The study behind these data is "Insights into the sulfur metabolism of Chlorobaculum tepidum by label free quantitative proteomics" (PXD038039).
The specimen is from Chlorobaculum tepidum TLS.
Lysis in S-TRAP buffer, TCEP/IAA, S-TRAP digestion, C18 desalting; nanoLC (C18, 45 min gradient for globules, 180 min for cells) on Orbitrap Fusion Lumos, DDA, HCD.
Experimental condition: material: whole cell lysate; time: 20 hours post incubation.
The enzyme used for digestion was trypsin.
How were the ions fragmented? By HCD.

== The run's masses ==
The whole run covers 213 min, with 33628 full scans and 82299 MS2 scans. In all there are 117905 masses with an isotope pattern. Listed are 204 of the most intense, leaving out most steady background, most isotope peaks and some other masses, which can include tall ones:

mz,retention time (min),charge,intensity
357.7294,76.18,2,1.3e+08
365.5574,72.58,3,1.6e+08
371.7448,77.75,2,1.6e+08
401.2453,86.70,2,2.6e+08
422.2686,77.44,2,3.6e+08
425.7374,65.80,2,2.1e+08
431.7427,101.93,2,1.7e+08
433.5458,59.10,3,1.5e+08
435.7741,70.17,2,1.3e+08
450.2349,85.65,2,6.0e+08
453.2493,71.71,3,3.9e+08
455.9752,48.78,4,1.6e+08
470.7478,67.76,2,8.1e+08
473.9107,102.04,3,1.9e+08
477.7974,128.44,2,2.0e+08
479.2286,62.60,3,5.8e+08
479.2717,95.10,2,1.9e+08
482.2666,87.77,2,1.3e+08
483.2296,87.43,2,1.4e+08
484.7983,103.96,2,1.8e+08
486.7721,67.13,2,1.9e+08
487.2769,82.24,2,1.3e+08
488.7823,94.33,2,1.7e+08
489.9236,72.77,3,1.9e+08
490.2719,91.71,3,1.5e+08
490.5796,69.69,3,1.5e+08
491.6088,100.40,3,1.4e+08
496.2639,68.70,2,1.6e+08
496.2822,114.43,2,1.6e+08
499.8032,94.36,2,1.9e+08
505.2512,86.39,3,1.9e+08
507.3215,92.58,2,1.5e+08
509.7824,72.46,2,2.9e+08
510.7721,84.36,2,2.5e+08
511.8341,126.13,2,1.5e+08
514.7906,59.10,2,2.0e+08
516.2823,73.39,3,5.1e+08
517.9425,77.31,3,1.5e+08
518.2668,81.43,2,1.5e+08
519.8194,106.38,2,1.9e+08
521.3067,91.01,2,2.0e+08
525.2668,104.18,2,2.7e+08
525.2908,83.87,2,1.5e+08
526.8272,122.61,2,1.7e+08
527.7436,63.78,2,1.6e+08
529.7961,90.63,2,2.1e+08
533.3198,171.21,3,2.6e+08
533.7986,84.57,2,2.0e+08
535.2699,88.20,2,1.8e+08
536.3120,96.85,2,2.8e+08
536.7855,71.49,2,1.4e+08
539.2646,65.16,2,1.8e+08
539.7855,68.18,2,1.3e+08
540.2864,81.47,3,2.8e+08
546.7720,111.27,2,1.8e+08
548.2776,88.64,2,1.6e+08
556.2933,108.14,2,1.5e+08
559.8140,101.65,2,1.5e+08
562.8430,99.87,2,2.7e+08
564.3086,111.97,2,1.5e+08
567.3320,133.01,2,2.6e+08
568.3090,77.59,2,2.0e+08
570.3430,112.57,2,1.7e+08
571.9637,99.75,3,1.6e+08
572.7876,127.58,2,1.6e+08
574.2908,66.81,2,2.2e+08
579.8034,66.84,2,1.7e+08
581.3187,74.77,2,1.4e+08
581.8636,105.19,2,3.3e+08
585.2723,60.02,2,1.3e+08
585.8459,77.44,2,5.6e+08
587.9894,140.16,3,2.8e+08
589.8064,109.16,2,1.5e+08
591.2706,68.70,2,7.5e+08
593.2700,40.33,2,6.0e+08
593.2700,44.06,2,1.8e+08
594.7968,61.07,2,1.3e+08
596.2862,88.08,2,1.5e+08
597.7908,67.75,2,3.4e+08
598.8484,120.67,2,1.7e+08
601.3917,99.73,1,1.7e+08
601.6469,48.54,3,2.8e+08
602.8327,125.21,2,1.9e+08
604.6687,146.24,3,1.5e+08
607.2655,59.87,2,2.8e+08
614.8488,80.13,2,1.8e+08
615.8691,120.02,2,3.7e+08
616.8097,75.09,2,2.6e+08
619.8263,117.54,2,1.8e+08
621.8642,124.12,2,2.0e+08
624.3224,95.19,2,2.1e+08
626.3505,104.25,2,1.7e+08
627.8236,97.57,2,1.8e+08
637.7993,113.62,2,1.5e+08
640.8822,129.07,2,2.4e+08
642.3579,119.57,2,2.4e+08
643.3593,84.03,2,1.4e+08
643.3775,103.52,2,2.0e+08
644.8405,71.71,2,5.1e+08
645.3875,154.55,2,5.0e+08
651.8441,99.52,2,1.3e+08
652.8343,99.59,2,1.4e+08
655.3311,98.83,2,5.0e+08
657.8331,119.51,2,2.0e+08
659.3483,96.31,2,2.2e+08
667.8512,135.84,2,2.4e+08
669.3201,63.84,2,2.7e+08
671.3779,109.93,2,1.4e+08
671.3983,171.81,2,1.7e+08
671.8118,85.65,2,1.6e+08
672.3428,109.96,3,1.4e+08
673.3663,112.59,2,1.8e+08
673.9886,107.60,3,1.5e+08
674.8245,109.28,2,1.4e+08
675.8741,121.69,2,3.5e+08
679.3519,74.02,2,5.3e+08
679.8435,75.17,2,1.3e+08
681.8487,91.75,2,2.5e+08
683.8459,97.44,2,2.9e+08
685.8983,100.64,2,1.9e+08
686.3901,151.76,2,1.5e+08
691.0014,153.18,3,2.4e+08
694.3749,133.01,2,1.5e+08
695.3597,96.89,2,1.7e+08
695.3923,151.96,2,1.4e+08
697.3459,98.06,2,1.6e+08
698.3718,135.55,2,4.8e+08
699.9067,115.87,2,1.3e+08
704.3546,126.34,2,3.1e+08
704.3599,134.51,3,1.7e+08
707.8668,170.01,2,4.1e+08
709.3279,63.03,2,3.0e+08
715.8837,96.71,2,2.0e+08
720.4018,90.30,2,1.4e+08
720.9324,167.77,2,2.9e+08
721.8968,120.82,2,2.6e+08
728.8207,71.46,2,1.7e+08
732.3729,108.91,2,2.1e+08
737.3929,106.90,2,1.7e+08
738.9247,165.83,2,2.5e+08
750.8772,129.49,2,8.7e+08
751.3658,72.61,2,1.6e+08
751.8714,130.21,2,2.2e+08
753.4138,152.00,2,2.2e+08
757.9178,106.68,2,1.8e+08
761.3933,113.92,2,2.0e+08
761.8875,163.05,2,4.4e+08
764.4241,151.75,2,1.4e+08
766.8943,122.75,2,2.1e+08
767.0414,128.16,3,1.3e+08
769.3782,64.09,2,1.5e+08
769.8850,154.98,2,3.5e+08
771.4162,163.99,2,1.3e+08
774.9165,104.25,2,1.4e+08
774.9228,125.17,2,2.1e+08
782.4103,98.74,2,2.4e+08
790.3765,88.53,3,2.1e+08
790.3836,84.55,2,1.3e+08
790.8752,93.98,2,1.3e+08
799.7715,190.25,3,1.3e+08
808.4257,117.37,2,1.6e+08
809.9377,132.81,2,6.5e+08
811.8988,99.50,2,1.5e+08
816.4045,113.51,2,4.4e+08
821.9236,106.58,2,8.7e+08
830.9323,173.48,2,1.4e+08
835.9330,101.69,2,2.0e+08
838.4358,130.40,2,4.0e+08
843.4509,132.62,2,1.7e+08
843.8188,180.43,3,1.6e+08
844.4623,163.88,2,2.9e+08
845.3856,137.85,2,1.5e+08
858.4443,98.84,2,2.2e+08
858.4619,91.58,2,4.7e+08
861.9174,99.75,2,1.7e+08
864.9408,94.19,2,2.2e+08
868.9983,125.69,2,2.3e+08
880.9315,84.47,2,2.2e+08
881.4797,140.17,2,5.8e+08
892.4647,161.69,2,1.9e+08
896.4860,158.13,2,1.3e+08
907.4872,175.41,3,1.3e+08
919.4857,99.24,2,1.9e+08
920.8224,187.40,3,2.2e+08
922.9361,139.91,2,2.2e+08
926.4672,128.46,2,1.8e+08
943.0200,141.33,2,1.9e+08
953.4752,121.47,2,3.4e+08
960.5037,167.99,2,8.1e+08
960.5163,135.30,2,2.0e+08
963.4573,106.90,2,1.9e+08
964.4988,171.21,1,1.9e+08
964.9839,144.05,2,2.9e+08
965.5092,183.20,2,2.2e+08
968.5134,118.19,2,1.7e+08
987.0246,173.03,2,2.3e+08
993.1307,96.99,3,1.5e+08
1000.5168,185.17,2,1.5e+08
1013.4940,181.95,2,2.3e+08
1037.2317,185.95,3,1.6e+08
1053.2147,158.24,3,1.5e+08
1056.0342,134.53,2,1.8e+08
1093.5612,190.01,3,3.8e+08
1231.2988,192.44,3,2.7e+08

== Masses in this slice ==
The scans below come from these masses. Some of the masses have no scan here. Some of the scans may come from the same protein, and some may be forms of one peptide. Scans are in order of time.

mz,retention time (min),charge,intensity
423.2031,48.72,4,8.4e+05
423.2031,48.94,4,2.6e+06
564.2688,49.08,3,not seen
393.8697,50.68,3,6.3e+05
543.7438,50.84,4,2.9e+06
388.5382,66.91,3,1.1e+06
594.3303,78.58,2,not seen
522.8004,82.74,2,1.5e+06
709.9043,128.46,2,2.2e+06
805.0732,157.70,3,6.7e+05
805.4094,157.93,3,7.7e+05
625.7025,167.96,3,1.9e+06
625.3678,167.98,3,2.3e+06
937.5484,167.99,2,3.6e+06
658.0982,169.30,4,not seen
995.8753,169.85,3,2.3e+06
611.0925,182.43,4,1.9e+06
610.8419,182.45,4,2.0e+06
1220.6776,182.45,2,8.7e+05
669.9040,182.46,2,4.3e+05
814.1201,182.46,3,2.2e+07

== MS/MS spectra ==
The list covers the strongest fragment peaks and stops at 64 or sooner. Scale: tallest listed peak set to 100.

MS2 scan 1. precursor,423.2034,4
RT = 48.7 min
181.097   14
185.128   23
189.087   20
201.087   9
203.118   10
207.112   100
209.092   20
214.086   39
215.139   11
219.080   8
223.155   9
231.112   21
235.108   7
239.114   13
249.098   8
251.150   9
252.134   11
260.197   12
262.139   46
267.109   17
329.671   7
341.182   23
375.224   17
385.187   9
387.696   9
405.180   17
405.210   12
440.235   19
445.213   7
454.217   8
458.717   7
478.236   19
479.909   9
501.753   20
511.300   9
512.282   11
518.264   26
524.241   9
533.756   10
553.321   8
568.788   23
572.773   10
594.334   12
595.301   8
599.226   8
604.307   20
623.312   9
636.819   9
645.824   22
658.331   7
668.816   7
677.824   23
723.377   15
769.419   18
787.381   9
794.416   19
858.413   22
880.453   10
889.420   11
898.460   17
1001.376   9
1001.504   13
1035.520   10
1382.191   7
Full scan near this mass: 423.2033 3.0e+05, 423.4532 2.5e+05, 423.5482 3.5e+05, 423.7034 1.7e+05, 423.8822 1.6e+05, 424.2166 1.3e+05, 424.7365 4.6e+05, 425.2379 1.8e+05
Matched peaks: 262.139 (y2); 375.224 (y3); 512.282 (y4); 769.419 (y6); 898.460 (y7); 1035.520 (y8); 518.264 (y8++); 568.788 (y9++); 604.307 (y10++); 677.824 (y11++); 189.087 (b2); 623.312 (y5-H2O); 880.453 (y7-H2O); 595.301 (y10-H2O++); 645.824 (y11-CH4SO++); 668.816 (y11-H2O++)
Proposed sequence: TSFM[+15.9949]ATHEKEHLDK
ID confidence: high
Also possible: none found
Likely co-fragmented peptide: AIEPAEM[+15.9949]NHIK [z=3] - 185.128 (b2); 260.197 (y2); 511.300 (y4); 658.331 (y5); 787.381 (y6); 858.413 (y7)

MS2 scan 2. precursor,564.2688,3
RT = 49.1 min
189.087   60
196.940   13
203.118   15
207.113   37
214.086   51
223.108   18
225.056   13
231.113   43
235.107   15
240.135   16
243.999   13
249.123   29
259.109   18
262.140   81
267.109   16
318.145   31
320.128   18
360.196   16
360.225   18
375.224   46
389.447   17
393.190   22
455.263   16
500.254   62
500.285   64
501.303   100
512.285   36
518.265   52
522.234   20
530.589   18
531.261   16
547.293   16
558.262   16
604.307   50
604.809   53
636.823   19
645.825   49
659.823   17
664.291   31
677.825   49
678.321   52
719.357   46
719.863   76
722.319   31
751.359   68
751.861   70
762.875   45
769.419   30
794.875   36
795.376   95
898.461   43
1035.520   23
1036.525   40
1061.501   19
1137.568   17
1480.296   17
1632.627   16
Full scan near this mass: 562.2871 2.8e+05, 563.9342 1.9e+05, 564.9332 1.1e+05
Matched peaks: 262.140 (y2); 375.224 (y3); 512.285 (y4); 769.419 (y6); 898.461 (y7); 1035.520 (y8); 518.265 (y8++); 604.307 (y10++); 677.825 (y11++); 751.359 (y12++); 794.875 (y13++); 189.087 (b2); 645.825 (y11-CH4SO++); 719.357 (y12-CH4SO++); 762.875 (y13-CH4SO++); 318.145 (b3-H2O); 558.262 (precursor-NH3+++); 320.128 (int. M[+15.9949]AT); 604.809 (y10++ M+1); 678.321 (y11++ M+1); 719.863 (y12-CH4SO++ M+1); 751.861 (y12++ M+1); 795.376 (y13++ M+1); 1036.525 (y8 M+1)
Proposed sequence: TSFM[+15.9949]ATHEKEHLDK selected as M+1
ID confidence: high
Also possible: none found

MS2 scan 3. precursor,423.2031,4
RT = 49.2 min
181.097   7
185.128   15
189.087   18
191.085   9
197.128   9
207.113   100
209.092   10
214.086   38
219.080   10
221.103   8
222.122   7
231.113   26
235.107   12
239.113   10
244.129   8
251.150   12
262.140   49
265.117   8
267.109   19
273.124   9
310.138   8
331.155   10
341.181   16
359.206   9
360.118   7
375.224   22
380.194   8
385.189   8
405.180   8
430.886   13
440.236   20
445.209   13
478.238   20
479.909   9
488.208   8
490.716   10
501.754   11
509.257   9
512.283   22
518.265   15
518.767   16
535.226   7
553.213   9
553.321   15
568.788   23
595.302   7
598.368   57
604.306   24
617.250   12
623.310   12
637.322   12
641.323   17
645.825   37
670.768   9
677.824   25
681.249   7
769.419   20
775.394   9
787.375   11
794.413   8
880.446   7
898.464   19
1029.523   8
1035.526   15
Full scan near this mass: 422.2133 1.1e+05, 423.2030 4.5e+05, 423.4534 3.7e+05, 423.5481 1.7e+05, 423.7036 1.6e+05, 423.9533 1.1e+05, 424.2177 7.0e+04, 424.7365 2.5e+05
Same precursor as scan 1. Recurring here: that scan's y4, y6, y7, y8, y8++, y9++, y10++ and y11++.
Matched peaks: 262.140 (y2); 375.224 (y3); 512.283 (y4); 641.323 (y5); 769.419 (y6); 898.464 (y7); 1035.526 (y8); 518.265 (y8++); 568.788 (y9++); 604.306 (y10++); 677.824 (y11++); 189.087 (b2); 244.129 (y2-H2O); 623.310 (y5-H2O); 880.446 (y7-H2O); 509.257 (y8-H2O++); 595.302 (y10-H2O++); 645.825 (y11-CH4SO++); 380.194 (int. EHL); 518.767 (y8++ M+1)
Proposed sequence: TSFM[+15.9949]ATHEKEHLDK
ID confidence: high
Also possible: none found

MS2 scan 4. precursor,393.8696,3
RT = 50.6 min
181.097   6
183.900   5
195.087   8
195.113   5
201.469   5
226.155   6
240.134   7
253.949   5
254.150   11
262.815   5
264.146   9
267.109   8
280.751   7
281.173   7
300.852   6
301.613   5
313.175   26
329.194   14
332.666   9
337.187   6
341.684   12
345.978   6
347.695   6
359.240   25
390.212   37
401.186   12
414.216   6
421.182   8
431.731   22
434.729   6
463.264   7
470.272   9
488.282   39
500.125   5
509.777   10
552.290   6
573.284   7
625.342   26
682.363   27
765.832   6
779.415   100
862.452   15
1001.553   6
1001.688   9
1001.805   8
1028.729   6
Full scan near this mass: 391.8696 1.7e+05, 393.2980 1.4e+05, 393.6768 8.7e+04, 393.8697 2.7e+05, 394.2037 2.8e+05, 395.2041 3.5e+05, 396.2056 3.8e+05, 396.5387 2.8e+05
Matched peaks: 359.240 (y3); 488.282 (y4); 625.342 (y5); 313.175 (y5++); 682.363 (y6); 341.684 (y6++); 779.415 (y7); 390.212 (y7++); 254.150 (b3); 401.186 (b4); 470.272 (y4-H2O); 862.452 (y8-CH4SO); 337.187 (b4-CH4SO); 226.155 (a3); 195.087 (int. GH); 267.109 (int. HE); 421.182 (int. PGHE)
Proposed sequence: PGVM[+15.9949]PGHEALR
ID confidence: high
Also possible: none found

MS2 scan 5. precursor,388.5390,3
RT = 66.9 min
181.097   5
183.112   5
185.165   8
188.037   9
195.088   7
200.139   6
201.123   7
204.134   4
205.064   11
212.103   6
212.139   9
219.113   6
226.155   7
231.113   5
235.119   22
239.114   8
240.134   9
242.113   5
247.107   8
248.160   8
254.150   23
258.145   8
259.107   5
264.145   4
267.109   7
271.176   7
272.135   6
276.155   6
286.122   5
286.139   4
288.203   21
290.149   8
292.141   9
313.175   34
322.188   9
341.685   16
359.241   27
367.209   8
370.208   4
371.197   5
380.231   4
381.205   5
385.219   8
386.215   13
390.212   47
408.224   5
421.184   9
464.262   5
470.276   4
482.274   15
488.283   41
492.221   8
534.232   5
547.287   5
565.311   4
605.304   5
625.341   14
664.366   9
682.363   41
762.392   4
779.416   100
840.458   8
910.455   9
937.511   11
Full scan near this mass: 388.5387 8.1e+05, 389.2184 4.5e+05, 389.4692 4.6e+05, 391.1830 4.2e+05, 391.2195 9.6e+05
Compared with scan 4, this peptide measures about 15.99 Da lighter. Shared peaks include that scan's y3, y4, y5, y5++, y6, y6++, y7 and y7++.
Matched peaks: 288.203 (y2); 359.241 (y3); 488.283 (y4); 625.341 (y5); 313.175 (y5++); 682.363 (y6); 341.685 (y6++); 779.416 (y7); 390.212 (y7++); 910.455 (y8); 254.150 (b3); 271.176 (y2-NH3); 470.276 (y4-H2O); 762.392 (y7-NH3); 381.205 (y7-H2O++); 226.155 (a3); 195.088 (int. GH); 239.114 (int. HE-CO); 267.109 (int. HE); 286.122 (int. MPG); 292.141 (int. PGH); 421.184 (int. PGHE); 492.221 (int. PGHEA); 605.304 (int. PGHEAL)
Proposed sequence: PGVMPGHEALR
ID confidence: high
Also possible: none found

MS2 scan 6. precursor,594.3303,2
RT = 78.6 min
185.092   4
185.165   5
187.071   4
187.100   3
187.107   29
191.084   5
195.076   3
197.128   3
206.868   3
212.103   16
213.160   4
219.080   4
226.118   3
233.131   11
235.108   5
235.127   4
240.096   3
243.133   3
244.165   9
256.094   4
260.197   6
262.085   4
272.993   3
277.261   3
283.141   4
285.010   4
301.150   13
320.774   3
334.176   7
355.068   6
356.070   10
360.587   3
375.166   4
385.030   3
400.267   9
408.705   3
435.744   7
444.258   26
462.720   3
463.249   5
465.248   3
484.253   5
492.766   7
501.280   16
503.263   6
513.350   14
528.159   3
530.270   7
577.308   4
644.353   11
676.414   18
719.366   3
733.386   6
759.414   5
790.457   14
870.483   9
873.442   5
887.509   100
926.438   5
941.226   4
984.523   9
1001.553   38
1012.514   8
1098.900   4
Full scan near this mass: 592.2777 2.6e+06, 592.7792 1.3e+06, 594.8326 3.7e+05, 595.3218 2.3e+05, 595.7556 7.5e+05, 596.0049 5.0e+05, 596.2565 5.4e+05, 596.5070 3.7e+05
Matched peaks: none
Proposed sequence: no reliable match

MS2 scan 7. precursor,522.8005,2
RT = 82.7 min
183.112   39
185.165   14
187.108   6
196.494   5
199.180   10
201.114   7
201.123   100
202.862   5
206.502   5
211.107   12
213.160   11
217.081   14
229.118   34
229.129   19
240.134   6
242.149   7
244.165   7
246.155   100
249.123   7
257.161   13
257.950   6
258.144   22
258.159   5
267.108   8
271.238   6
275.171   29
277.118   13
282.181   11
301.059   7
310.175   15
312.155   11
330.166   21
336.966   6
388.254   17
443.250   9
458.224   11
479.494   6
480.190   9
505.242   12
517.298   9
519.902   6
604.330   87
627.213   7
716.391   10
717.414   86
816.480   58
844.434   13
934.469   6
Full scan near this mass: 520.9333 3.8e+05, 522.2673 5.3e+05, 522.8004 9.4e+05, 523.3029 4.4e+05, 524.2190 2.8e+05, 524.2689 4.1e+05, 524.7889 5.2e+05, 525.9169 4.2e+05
Matched peaks: 275.171 (y2); 388.254 (y3); 517.298 (y4); 604.330 (y5); 717.414 (y6); 816.480 (y7); 229.118 (b2); 257.161 (y2-H2O); 258.144 (y2-NH3); 211.107 (b2-H2O); 310.175 (b3-H2O); 201.123 (a2); 185.165 (int. VL-CO); 213.160 (int. VL); 217.081 (int. SE); 242.149 (int. IQ); 312.155 (int. LSE-H2O); 330.166 (int. LSE); 443.250 (int. LSEI); 458.224 (int. SEIQ)
Proposed sequence: EVVLSEIQK
ID confidence: high
Also possible: none found

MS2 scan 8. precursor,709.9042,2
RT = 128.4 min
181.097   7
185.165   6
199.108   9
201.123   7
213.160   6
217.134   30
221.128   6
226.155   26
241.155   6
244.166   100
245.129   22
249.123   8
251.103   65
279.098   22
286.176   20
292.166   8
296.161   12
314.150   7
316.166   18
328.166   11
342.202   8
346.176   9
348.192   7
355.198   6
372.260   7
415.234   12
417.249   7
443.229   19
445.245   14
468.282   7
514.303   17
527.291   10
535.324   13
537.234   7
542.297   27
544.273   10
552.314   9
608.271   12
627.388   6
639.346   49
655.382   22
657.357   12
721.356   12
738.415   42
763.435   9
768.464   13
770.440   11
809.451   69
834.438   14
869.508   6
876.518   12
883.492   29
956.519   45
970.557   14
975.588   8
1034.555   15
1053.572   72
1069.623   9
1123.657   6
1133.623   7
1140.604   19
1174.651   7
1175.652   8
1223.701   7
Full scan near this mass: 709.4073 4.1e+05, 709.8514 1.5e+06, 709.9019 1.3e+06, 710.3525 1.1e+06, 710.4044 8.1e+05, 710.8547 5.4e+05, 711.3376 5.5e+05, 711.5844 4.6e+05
Matched peaks: 537.234 (y4); 608.271 (y5); 721.356 (y6); 834.438 (y7); 1034.555 (y9); 1133.623 (y10); 286.176 (b3); 544.273 (y5-CH4SO); 657.357 (y6-CH4SO); 770.440 (y7-CH4SO); 869.508 (y8-CH4SO); 970.557 (y9-CH4SO); 1069.623 (y10-CH4SO); 468.282 (b5-H2O)
Proposed sequence: TAIVTVLIADQM[+15.9949]K
ID confidence: fairly high
Also possible: none found
Likely co-fragmented peptide: DYSPFAVSTIYR [z=2] - 279.098 (b2); 552.314 (y4); 639.346 (y5); 738.415 (y6); 809.451 (y7); 956.519 (y8); 1053.572 (y9); 1140.604 (y10)

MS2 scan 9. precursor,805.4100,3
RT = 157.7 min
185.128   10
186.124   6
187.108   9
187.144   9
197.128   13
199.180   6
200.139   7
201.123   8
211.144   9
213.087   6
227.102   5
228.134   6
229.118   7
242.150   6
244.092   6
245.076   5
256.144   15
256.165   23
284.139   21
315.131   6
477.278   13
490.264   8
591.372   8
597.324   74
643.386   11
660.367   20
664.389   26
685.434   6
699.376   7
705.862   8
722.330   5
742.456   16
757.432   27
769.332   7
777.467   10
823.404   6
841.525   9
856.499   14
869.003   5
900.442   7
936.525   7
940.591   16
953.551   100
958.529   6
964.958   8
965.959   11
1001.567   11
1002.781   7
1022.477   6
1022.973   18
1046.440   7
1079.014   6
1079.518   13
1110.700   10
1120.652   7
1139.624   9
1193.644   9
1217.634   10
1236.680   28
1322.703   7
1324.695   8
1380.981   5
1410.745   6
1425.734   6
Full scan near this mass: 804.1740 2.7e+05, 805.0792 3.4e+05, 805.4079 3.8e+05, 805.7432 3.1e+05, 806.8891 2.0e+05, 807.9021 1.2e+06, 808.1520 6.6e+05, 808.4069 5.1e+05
Matched peaks: 643.386 (y6); 757.432 (y7); 856.499 (y8); 953.551 (y9); 477.278 (y9++); 1139.624 (y10); 1236.680 (y11); 187.108 (b2); 936.525 (y9-NH3); 1046.440 (b10-H2O); 256.165 (int. GVV); 315.131 (int. QGE)
Proposed sequence: VSVDFDQGESLPWPVNNGVVVR selected as M+1
ID confidence: fairly high
Also possible: none found

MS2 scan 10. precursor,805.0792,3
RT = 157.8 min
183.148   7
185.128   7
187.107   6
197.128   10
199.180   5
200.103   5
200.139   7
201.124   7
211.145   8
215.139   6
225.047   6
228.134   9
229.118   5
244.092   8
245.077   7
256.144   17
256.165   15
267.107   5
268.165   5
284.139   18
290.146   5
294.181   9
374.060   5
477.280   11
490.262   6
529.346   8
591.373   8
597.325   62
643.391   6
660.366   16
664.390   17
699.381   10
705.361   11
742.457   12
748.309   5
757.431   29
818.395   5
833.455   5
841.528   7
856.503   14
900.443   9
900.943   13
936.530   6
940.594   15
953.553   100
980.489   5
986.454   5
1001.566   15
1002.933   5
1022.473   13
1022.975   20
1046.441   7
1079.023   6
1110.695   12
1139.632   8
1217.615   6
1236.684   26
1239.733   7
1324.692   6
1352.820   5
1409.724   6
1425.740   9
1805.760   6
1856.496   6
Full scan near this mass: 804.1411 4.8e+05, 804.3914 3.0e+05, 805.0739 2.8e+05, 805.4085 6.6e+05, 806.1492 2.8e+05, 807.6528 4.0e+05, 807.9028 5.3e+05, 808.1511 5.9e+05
Matched peaks: 529.346 (y5); 643.391 (y6); 757.431 (y7); 856.503 (y8); 953.553 (y9); 477.280 (y9++); 1139.632 (y10); 1236.684 (y11); 187.107 (b2); 936.530 (y9-NH3); 268.165 (b3-H2O); 1046.441 (b10-H2O); 256.165 (int. GVV)
Proposed sequence: VSVDFDQGESLPWPVNNGVVVR
ID confidence: fairly high
Also possible: none found

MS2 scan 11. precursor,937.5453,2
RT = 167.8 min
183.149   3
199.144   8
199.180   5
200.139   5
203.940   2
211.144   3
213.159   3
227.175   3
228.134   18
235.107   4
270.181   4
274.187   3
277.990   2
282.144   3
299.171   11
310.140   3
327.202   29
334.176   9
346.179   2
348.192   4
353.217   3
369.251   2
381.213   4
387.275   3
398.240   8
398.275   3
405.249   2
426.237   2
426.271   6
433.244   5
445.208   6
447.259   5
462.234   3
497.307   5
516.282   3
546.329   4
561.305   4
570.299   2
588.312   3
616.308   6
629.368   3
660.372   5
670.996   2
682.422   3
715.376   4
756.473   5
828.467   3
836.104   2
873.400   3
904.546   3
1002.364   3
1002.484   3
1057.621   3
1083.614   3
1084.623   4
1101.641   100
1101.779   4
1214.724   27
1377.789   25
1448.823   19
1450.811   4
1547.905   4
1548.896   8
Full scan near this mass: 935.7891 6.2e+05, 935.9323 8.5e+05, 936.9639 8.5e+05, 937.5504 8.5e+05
Matched peaks: 274.187 (y2); 387.275 (y3); 756.473 (y7); 1101.641 (y10); 1214.724 (y11); 1377.789 (y12); 1448.823 (y13); 1547.905 (y14); 199.144 (b2); 327.202 (b3); 426.271 (b4); 497.307 (b5); 660.372 (b6); 682.422 (y6-NH3); 1084.623 (y10-NH3); 398.275 (a4); 183.149 (int. LP-CO); 200.139 (int. VQ-CO); 211.144 (int. LP); 213.159 (int. VI); 228.134 (int. VQ); 235.107 (int. AY); 299.171 (int. QVA); 334.176 (int. VAY); 346.179 (int. PTF); 348.192 (int. AYL); 398.240 (int. VQVA); 447.259 (int. VAYL); 462.234 (int. QVAY); 616.308 (int. PTFGNV)
Proposed sequence: VVQVAYLPTFGNVVIVR
ID confidence: high
Also possible: none found

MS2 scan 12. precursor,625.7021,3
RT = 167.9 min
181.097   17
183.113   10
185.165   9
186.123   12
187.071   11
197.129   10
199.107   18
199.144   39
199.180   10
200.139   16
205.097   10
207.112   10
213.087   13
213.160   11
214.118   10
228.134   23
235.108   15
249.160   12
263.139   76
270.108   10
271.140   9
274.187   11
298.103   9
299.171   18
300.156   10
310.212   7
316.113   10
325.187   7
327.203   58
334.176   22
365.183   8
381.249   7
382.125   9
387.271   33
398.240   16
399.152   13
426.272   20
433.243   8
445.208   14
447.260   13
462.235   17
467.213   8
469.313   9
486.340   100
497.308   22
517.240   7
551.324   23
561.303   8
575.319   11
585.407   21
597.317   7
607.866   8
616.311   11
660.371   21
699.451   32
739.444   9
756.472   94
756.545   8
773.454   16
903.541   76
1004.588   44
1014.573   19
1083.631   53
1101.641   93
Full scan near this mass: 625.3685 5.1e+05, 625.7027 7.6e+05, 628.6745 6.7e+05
Matched peaks: 274.187 (y2); 387.271 (y3); 486.340 (y4); 585.407 (y5); 699.451 (y6); 756.472 (y7); 903.541 (y8); 1004.588 (y9); 1101.641 (y10); 551.324 (y10++); 607.866 (y11++); 199.144 (b2); 327.203 (b3); 426.272 (b4); 497.308 (b5); 660.371 (b6); 773.454 (b7); 469.313 (y4-NH3); 739.444 (y7-NH3); 1083.631 (y10-H2O); 181.097 (int. PT-H2O); 185.165 (int. VI-CO); 186.123 (int. NV-CO); 199.107 (int. PT); 200.139 (int. VQ-CO); 205.097 (int. FG); 207.112 (int. AY-CO); 213.160 (int. VI); 214.118 (int. NV); 228.134 (int. VQ); 235.108 (int. AY); 271.140 (int. GNV); 299.171 (int. QVA); 334.176 (int. VAY); 398.240 (int. VQVA); 447.260 (int. VAYL); 462.235 (int. QVAY); 517.240 (int. PTFGN); 616.311 (int. PTFGNV)
Proposed sequence: VVQVAYLPTFGNVVIVR selected as M+1
ID confidence: high
Also possible: none found

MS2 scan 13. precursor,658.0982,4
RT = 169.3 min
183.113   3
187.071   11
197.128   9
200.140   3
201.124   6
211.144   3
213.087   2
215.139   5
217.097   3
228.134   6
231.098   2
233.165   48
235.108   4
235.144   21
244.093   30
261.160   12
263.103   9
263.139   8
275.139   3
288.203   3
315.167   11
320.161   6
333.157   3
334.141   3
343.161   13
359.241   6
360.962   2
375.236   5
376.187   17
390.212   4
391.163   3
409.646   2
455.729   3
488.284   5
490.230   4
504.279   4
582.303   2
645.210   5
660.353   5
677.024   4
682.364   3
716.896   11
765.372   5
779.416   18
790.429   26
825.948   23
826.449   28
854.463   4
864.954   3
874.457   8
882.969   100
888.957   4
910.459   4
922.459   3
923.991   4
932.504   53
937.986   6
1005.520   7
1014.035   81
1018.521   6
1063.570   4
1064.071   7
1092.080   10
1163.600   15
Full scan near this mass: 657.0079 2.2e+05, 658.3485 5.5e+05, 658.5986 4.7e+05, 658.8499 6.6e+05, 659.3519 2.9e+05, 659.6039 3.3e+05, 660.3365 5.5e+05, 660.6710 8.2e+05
Relative to scan 5, the neutral mass is about 1465.77 Da heavier. Shared peaks include scan 5's y2, y3, y4, y6, y7, y7++ and y8.
Matched peaks: 288.203 (y2); 359.241 (y3); 488.284 (y4); 682.364 (y6); 779.416 (y7); 390.212 (y7++); 910.459 (y8); 455.729 (y8++); 1163.600 (y11); 582.303 (y11++); 660.353 (y12++); 716.896 (y13++); 790.429 (y14++); 825.948 (y15++); 882.969 (y16++); 932.504 (y17++); 1014.035 (y18++); 1063.570 (y19++); 1092.080 (y20++); 261.160 (b2); 376.187 (b3); 874.457 (y16-NH3++); 923.991 (y17-NH3++); 1005.520 (y18-NH3++); 233.165 (a2); 187.071 (int. DA); 228.134 (int. AGV); 235.108 (int. FD-CO); 235.144 (int. VY-CO); 244.093 (int. DAG); 263.103 (int. FD); 263.139 (int. VY); 320.161 (int. GVY); 333.157 (int. NAF); 334.141 (int. FDA); 343.161 (int. DAGV); 391.163 (int. FDAG); 826.449 (y15++ M+1); 1064.071 (y19++ M+1)
Proposed sequence: LFDAGVYVNAFIRPGVMPGHEALR
ID confidence: high
Also possible: none found

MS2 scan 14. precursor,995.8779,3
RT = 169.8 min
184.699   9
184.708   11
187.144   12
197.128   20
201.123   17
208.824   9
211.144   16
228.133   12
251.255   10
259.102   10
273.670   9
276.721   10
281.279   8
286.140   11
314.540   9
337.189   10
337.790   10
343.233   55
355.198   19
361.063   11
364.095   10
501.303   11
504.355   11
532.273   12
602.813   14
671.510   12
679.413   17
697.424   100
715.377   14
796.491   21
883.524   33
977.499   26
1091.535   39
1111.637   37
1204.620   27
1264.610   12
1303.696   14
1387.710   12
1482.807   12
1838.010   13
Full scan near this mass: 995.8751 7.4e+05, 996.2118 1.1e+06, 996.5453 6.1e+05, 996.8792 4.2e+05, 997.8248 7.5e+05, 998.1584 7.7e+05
Matched peaks: 343.233 (y3); 501.303 (y5); 697.424 (y7); 796.491 (y8); 883.524 (y9); 1111.637 (y11); 1482.807 (y15); 977.499 (b9); 1091.535 (b10); 1204.620 (b11); 602.813 (b11++); 1303.696 (b12); 679.413 (y7-H2O); 1387.710 (b13-NH3); 197.128 (int. VP); 201.123 (int. SL); 228.133 (int. LN); 259.102 (int. SNG); 286.140 (int. GID); 355.198 (int. PVGT)
Proposed sequence: FGSSLDKELNIVTVSNGIDISVPVGTPVK
ID confidence: fairly high
Also possible: none found

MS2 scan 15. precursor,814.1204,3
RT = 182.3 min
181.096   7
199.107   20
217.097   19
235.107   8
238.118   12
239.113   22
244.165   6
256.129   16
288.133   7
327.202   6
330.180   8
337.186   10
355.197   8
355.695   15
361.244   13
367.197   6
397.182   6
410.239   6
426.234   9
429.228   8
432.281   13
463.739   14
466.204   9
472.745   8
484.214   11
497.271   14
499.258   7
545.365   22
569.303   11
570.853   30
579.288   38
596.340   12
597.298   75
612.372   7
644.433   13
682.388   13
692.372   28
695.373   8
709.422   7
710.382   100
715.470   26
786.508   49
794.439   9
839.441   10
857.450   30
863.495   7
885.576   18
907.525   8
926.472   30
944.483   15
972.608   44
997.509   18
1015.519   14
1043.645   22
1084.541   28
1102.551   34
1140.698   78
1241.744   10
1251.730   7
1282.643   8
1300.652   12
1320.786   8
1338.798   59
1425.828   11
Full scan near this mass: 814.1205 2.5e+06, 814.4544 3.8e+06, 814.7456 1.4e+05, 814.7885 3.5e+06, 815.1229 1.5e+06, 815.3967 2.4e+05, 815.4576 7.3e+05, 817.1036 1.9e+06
Matched peaks: 361.244 (y3); 432.281 (y4); 545.365 (y5); 644.433 (y6); 715.470 (y7); 786.508 (y8); 885.576 (y9); 972.608 (y10); 1043.645 (y11); 1140.698 (y12); 570.853 (y12++); 1241.744 (y13); 1338.798 (y14); 1425.828 (y15); 239.113 (b2); 397.182 (b4); 484.214 (b5); 597.298 (b6); 710.382 (b7); 355.695 (b7++); 857.450 (b8); 429.228 (b8++); 944.483 (b9); 472.745 (b9++); 1015.519 (b10); 1102.551 (b11); 1300.652 (b13); 612.372 (y13-H2O++); 1320.786 (y14-H2O); 466.204 (b5-H2O); 579.288 (b6-H2O); 692.372 (b7-H2O); 839.441 (b8-H2O); 926.472 (b9-H2O); 463.739 (b9-H2O++); 997.509 (b10-H2O); 499.258 (b10-H2O++); 1084.541 (b11-H2O); 1282.643 (b13-H2O); 569.303 (a6); 682.388 (a7); 181.096 (int. PT-H2O); 199.107 (int. PT); 217.097 (int. FS-H2O); 235.107 (int. FS); 238.118 (int. ASP-H2O); 256.129 (int. ASP); 355.197 (int. PASV); 367.197 (int. PTPA); 426.234 (int. PASVA); 497.271 (int. PASVAA)
Proposed sequence: HTASSLIFSASPTPASVAAVLATLK
ID confidence: high
Also possible: none found

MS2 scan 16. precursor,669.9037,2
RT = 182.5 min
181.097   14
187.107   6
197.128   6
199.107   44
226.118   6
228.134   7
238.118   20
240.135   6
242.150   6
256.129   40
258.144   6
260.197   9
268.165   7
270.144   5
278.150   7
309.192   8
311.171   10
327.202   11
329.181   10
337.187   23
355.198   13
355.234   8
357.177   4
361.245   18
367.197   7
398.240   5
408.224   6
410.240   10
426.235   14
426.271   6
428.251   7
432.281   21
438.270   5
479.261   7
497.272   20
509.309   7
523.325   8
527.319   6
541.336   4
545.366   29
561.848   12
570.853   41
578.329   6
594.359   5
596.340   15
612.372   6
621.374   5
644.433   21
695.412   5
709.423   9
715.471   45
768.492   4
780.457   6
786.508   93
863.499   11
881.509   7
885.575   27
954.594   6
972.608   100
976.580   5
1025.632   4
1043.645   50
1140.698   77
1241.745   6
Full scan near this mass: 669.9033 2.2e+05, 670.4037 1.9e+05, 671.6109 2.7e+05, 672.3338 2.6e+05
Relative to scan 15, the neutral mass is about 1101.55 Da lighter. The two peak together, so the shorter may have broken off the longer in the ion source. Recurring here: that scan's y7, y8, y9, y10, y11, y12, y12++ and y13. Moved by the same mass: scan 15's b13 to 199.107 (b2 here).
Matched peaks: 260.197 (y2); 361.245 (y3); 432.281 (y4); 545.366 (y5); 644.433 (y6); 715.471 (y7); 786.508 (y8); 885.575 (y9); 972.608 (y10); 1043.645 (y11); 1140.698 (y12); 570.853 (y12++); 1241.745 (y13); 621.374 (y13++); 199.107 (b2); 367.197 (b4); 768.492 (y8-H2O); 954.594 (y10-H2O); 1025.632 (y11-H2O); 561.848 (y12-H2O++); 612.372 (y13-H2O++); 181.097 (b2-H2O); 278.150 (b3-H2O); 268.165 (a3); 187.107 (int. SV); 238.118 (int. PAS-H2O); 240.135 (int. ASV-H2O); 242.150 (int. VAA); 256.129 (int. PAS); 258.144 (int. ASV); 270.144 (int. TPA); 329.181 (int. ASVA); 355.198 (int. PASV); 355.234 (int. AAVL); 357.177 (int. TPAS); 426.235 (int. PASVA); 497.272 (int. PASVAA)
Proposed sequence: PTPASVAAVLATLK
ID confidence: high
Also possible: none found

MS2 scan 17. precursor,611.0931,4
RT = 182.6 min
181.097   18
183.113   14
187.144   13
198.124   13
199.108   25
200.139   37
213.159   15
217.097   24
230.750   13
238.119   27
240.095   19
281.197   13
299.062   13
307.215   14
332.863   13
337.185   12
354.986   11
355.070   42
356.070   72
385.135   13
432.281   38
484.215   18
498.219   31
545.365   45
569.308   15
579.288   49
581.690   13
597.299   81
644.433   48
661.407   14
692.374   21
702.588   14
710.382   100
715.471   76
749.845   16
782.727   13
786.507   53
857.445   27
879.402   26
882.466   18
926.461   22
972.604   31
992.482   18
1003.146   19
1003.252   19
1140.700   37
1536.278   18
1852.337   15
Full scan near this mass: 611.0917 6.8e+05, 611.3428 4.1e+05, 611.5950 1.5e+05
Matched peaks: 432.281 (y4); 545.365 (y5); 644.433 (y6); 715.471 (y7); 786.507 (y8); 972.604 (y10); 1140.700 (y12); 484.215 (b5); 597.299 (b6); 710.382 (b7); 857.445 (b8); 579.288 (b6-H2O); 692.374 (b7-H2O); 569.308 (a6); 181.097 (int. PT-H2O); 199.108 (int. PT); 213.159 (int. VL)
Proposed sequence: HTASSLIFSASPTPASVAAVLATLK selected as M+1
ID confidence: fairly high
Also possible: none found

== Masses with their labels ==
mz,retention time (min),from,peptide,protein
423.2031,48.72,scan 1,TSFM[+15.9949]ATHEKEHLDK,bioF-1
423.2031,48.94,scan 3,TSFM[+15.9949]ATHEKEHLDK,bioF-1
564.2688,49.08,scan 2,TSFM[+15.9949]ATHEKEHLDK selected as M+1,bioF-1
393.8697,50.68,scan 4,PGVM[+15.9949]PGHEALR,bioF-1
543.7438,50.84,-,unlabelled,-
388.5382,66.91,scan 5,PGVMPGHEALR,bioF-1
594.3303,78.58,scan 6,unlabelled,-
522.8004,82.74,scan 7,EVVLSEIQK,Zinc metalloendopeptidase (Q8KEX4)
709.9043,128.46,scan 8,TAIVTVLIADQM[+15.9949]K,bioF-1
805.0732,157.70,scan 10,VSVDFDQGESLPWPVNNGVVVR,Zinc metalloendopeptidase (Q8KEX4)
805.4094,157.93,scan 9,VSVDFDQGESLPWPVNNGVVVR selected as M+1,Zinc metalloendopeptidase (Q8KEX4)
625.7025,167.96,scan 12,VVQVAYLPTFGNVVIVR selected as M+1,Zinc metalloendopeptidase (Q8KEX4)
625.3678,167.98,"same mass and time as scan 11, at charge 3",VVQVAYLPTFGNVVIVR,Zinc metalloendopeptidase (Q8KEX4)
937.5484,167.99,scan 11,VVQVAYLPTFGNVVIVR,Zinc metalloendopeptidase (Q8KEX4)
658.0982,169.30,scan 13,LFDAGVYVNAFIRPGVMPGHEALR,bioF-1
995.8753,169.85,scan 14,FGSSLDKELNIVTVSNGIDISVPVGTPVK,Zinc metalloendopeptidase (Q8KEX4)
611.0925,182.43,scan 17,HTASSLIFSASPTPASVAAVLATLK selected as M+1,bioF-1
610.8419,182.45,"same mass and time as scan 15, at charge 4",HTASSLIFSASPTPASVAAVLATLK,bioF-1
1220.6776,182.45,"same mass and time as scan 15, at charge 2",HTASSLIFSASPTPASVAAVLATLK,bioF-1
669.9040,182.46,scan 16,PTPASVAAVLATLK,bioF-1
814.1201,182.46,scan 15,HTASSLIFSASPTPASVAAVLATLK,bioF-1

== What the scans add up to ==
- Scans 1, 2, 3, 4, 5, 8, 13, 15, 16 and 17: 6 peptides of 8-amino-7-oxononanoate synthase (bioF-1, Q8KB43). These scans cover residues 281-305, 340-352 and 360-397 of its 412 residues.
- Scans 7, 9, 10, 11, 12 and 14: 4 peptides of Zinc metalloendopeptidase (CT0558, Q8KEX4). These scans cover residues 47-55, 169-190, 192-220 and 227-243 of its 303 residues.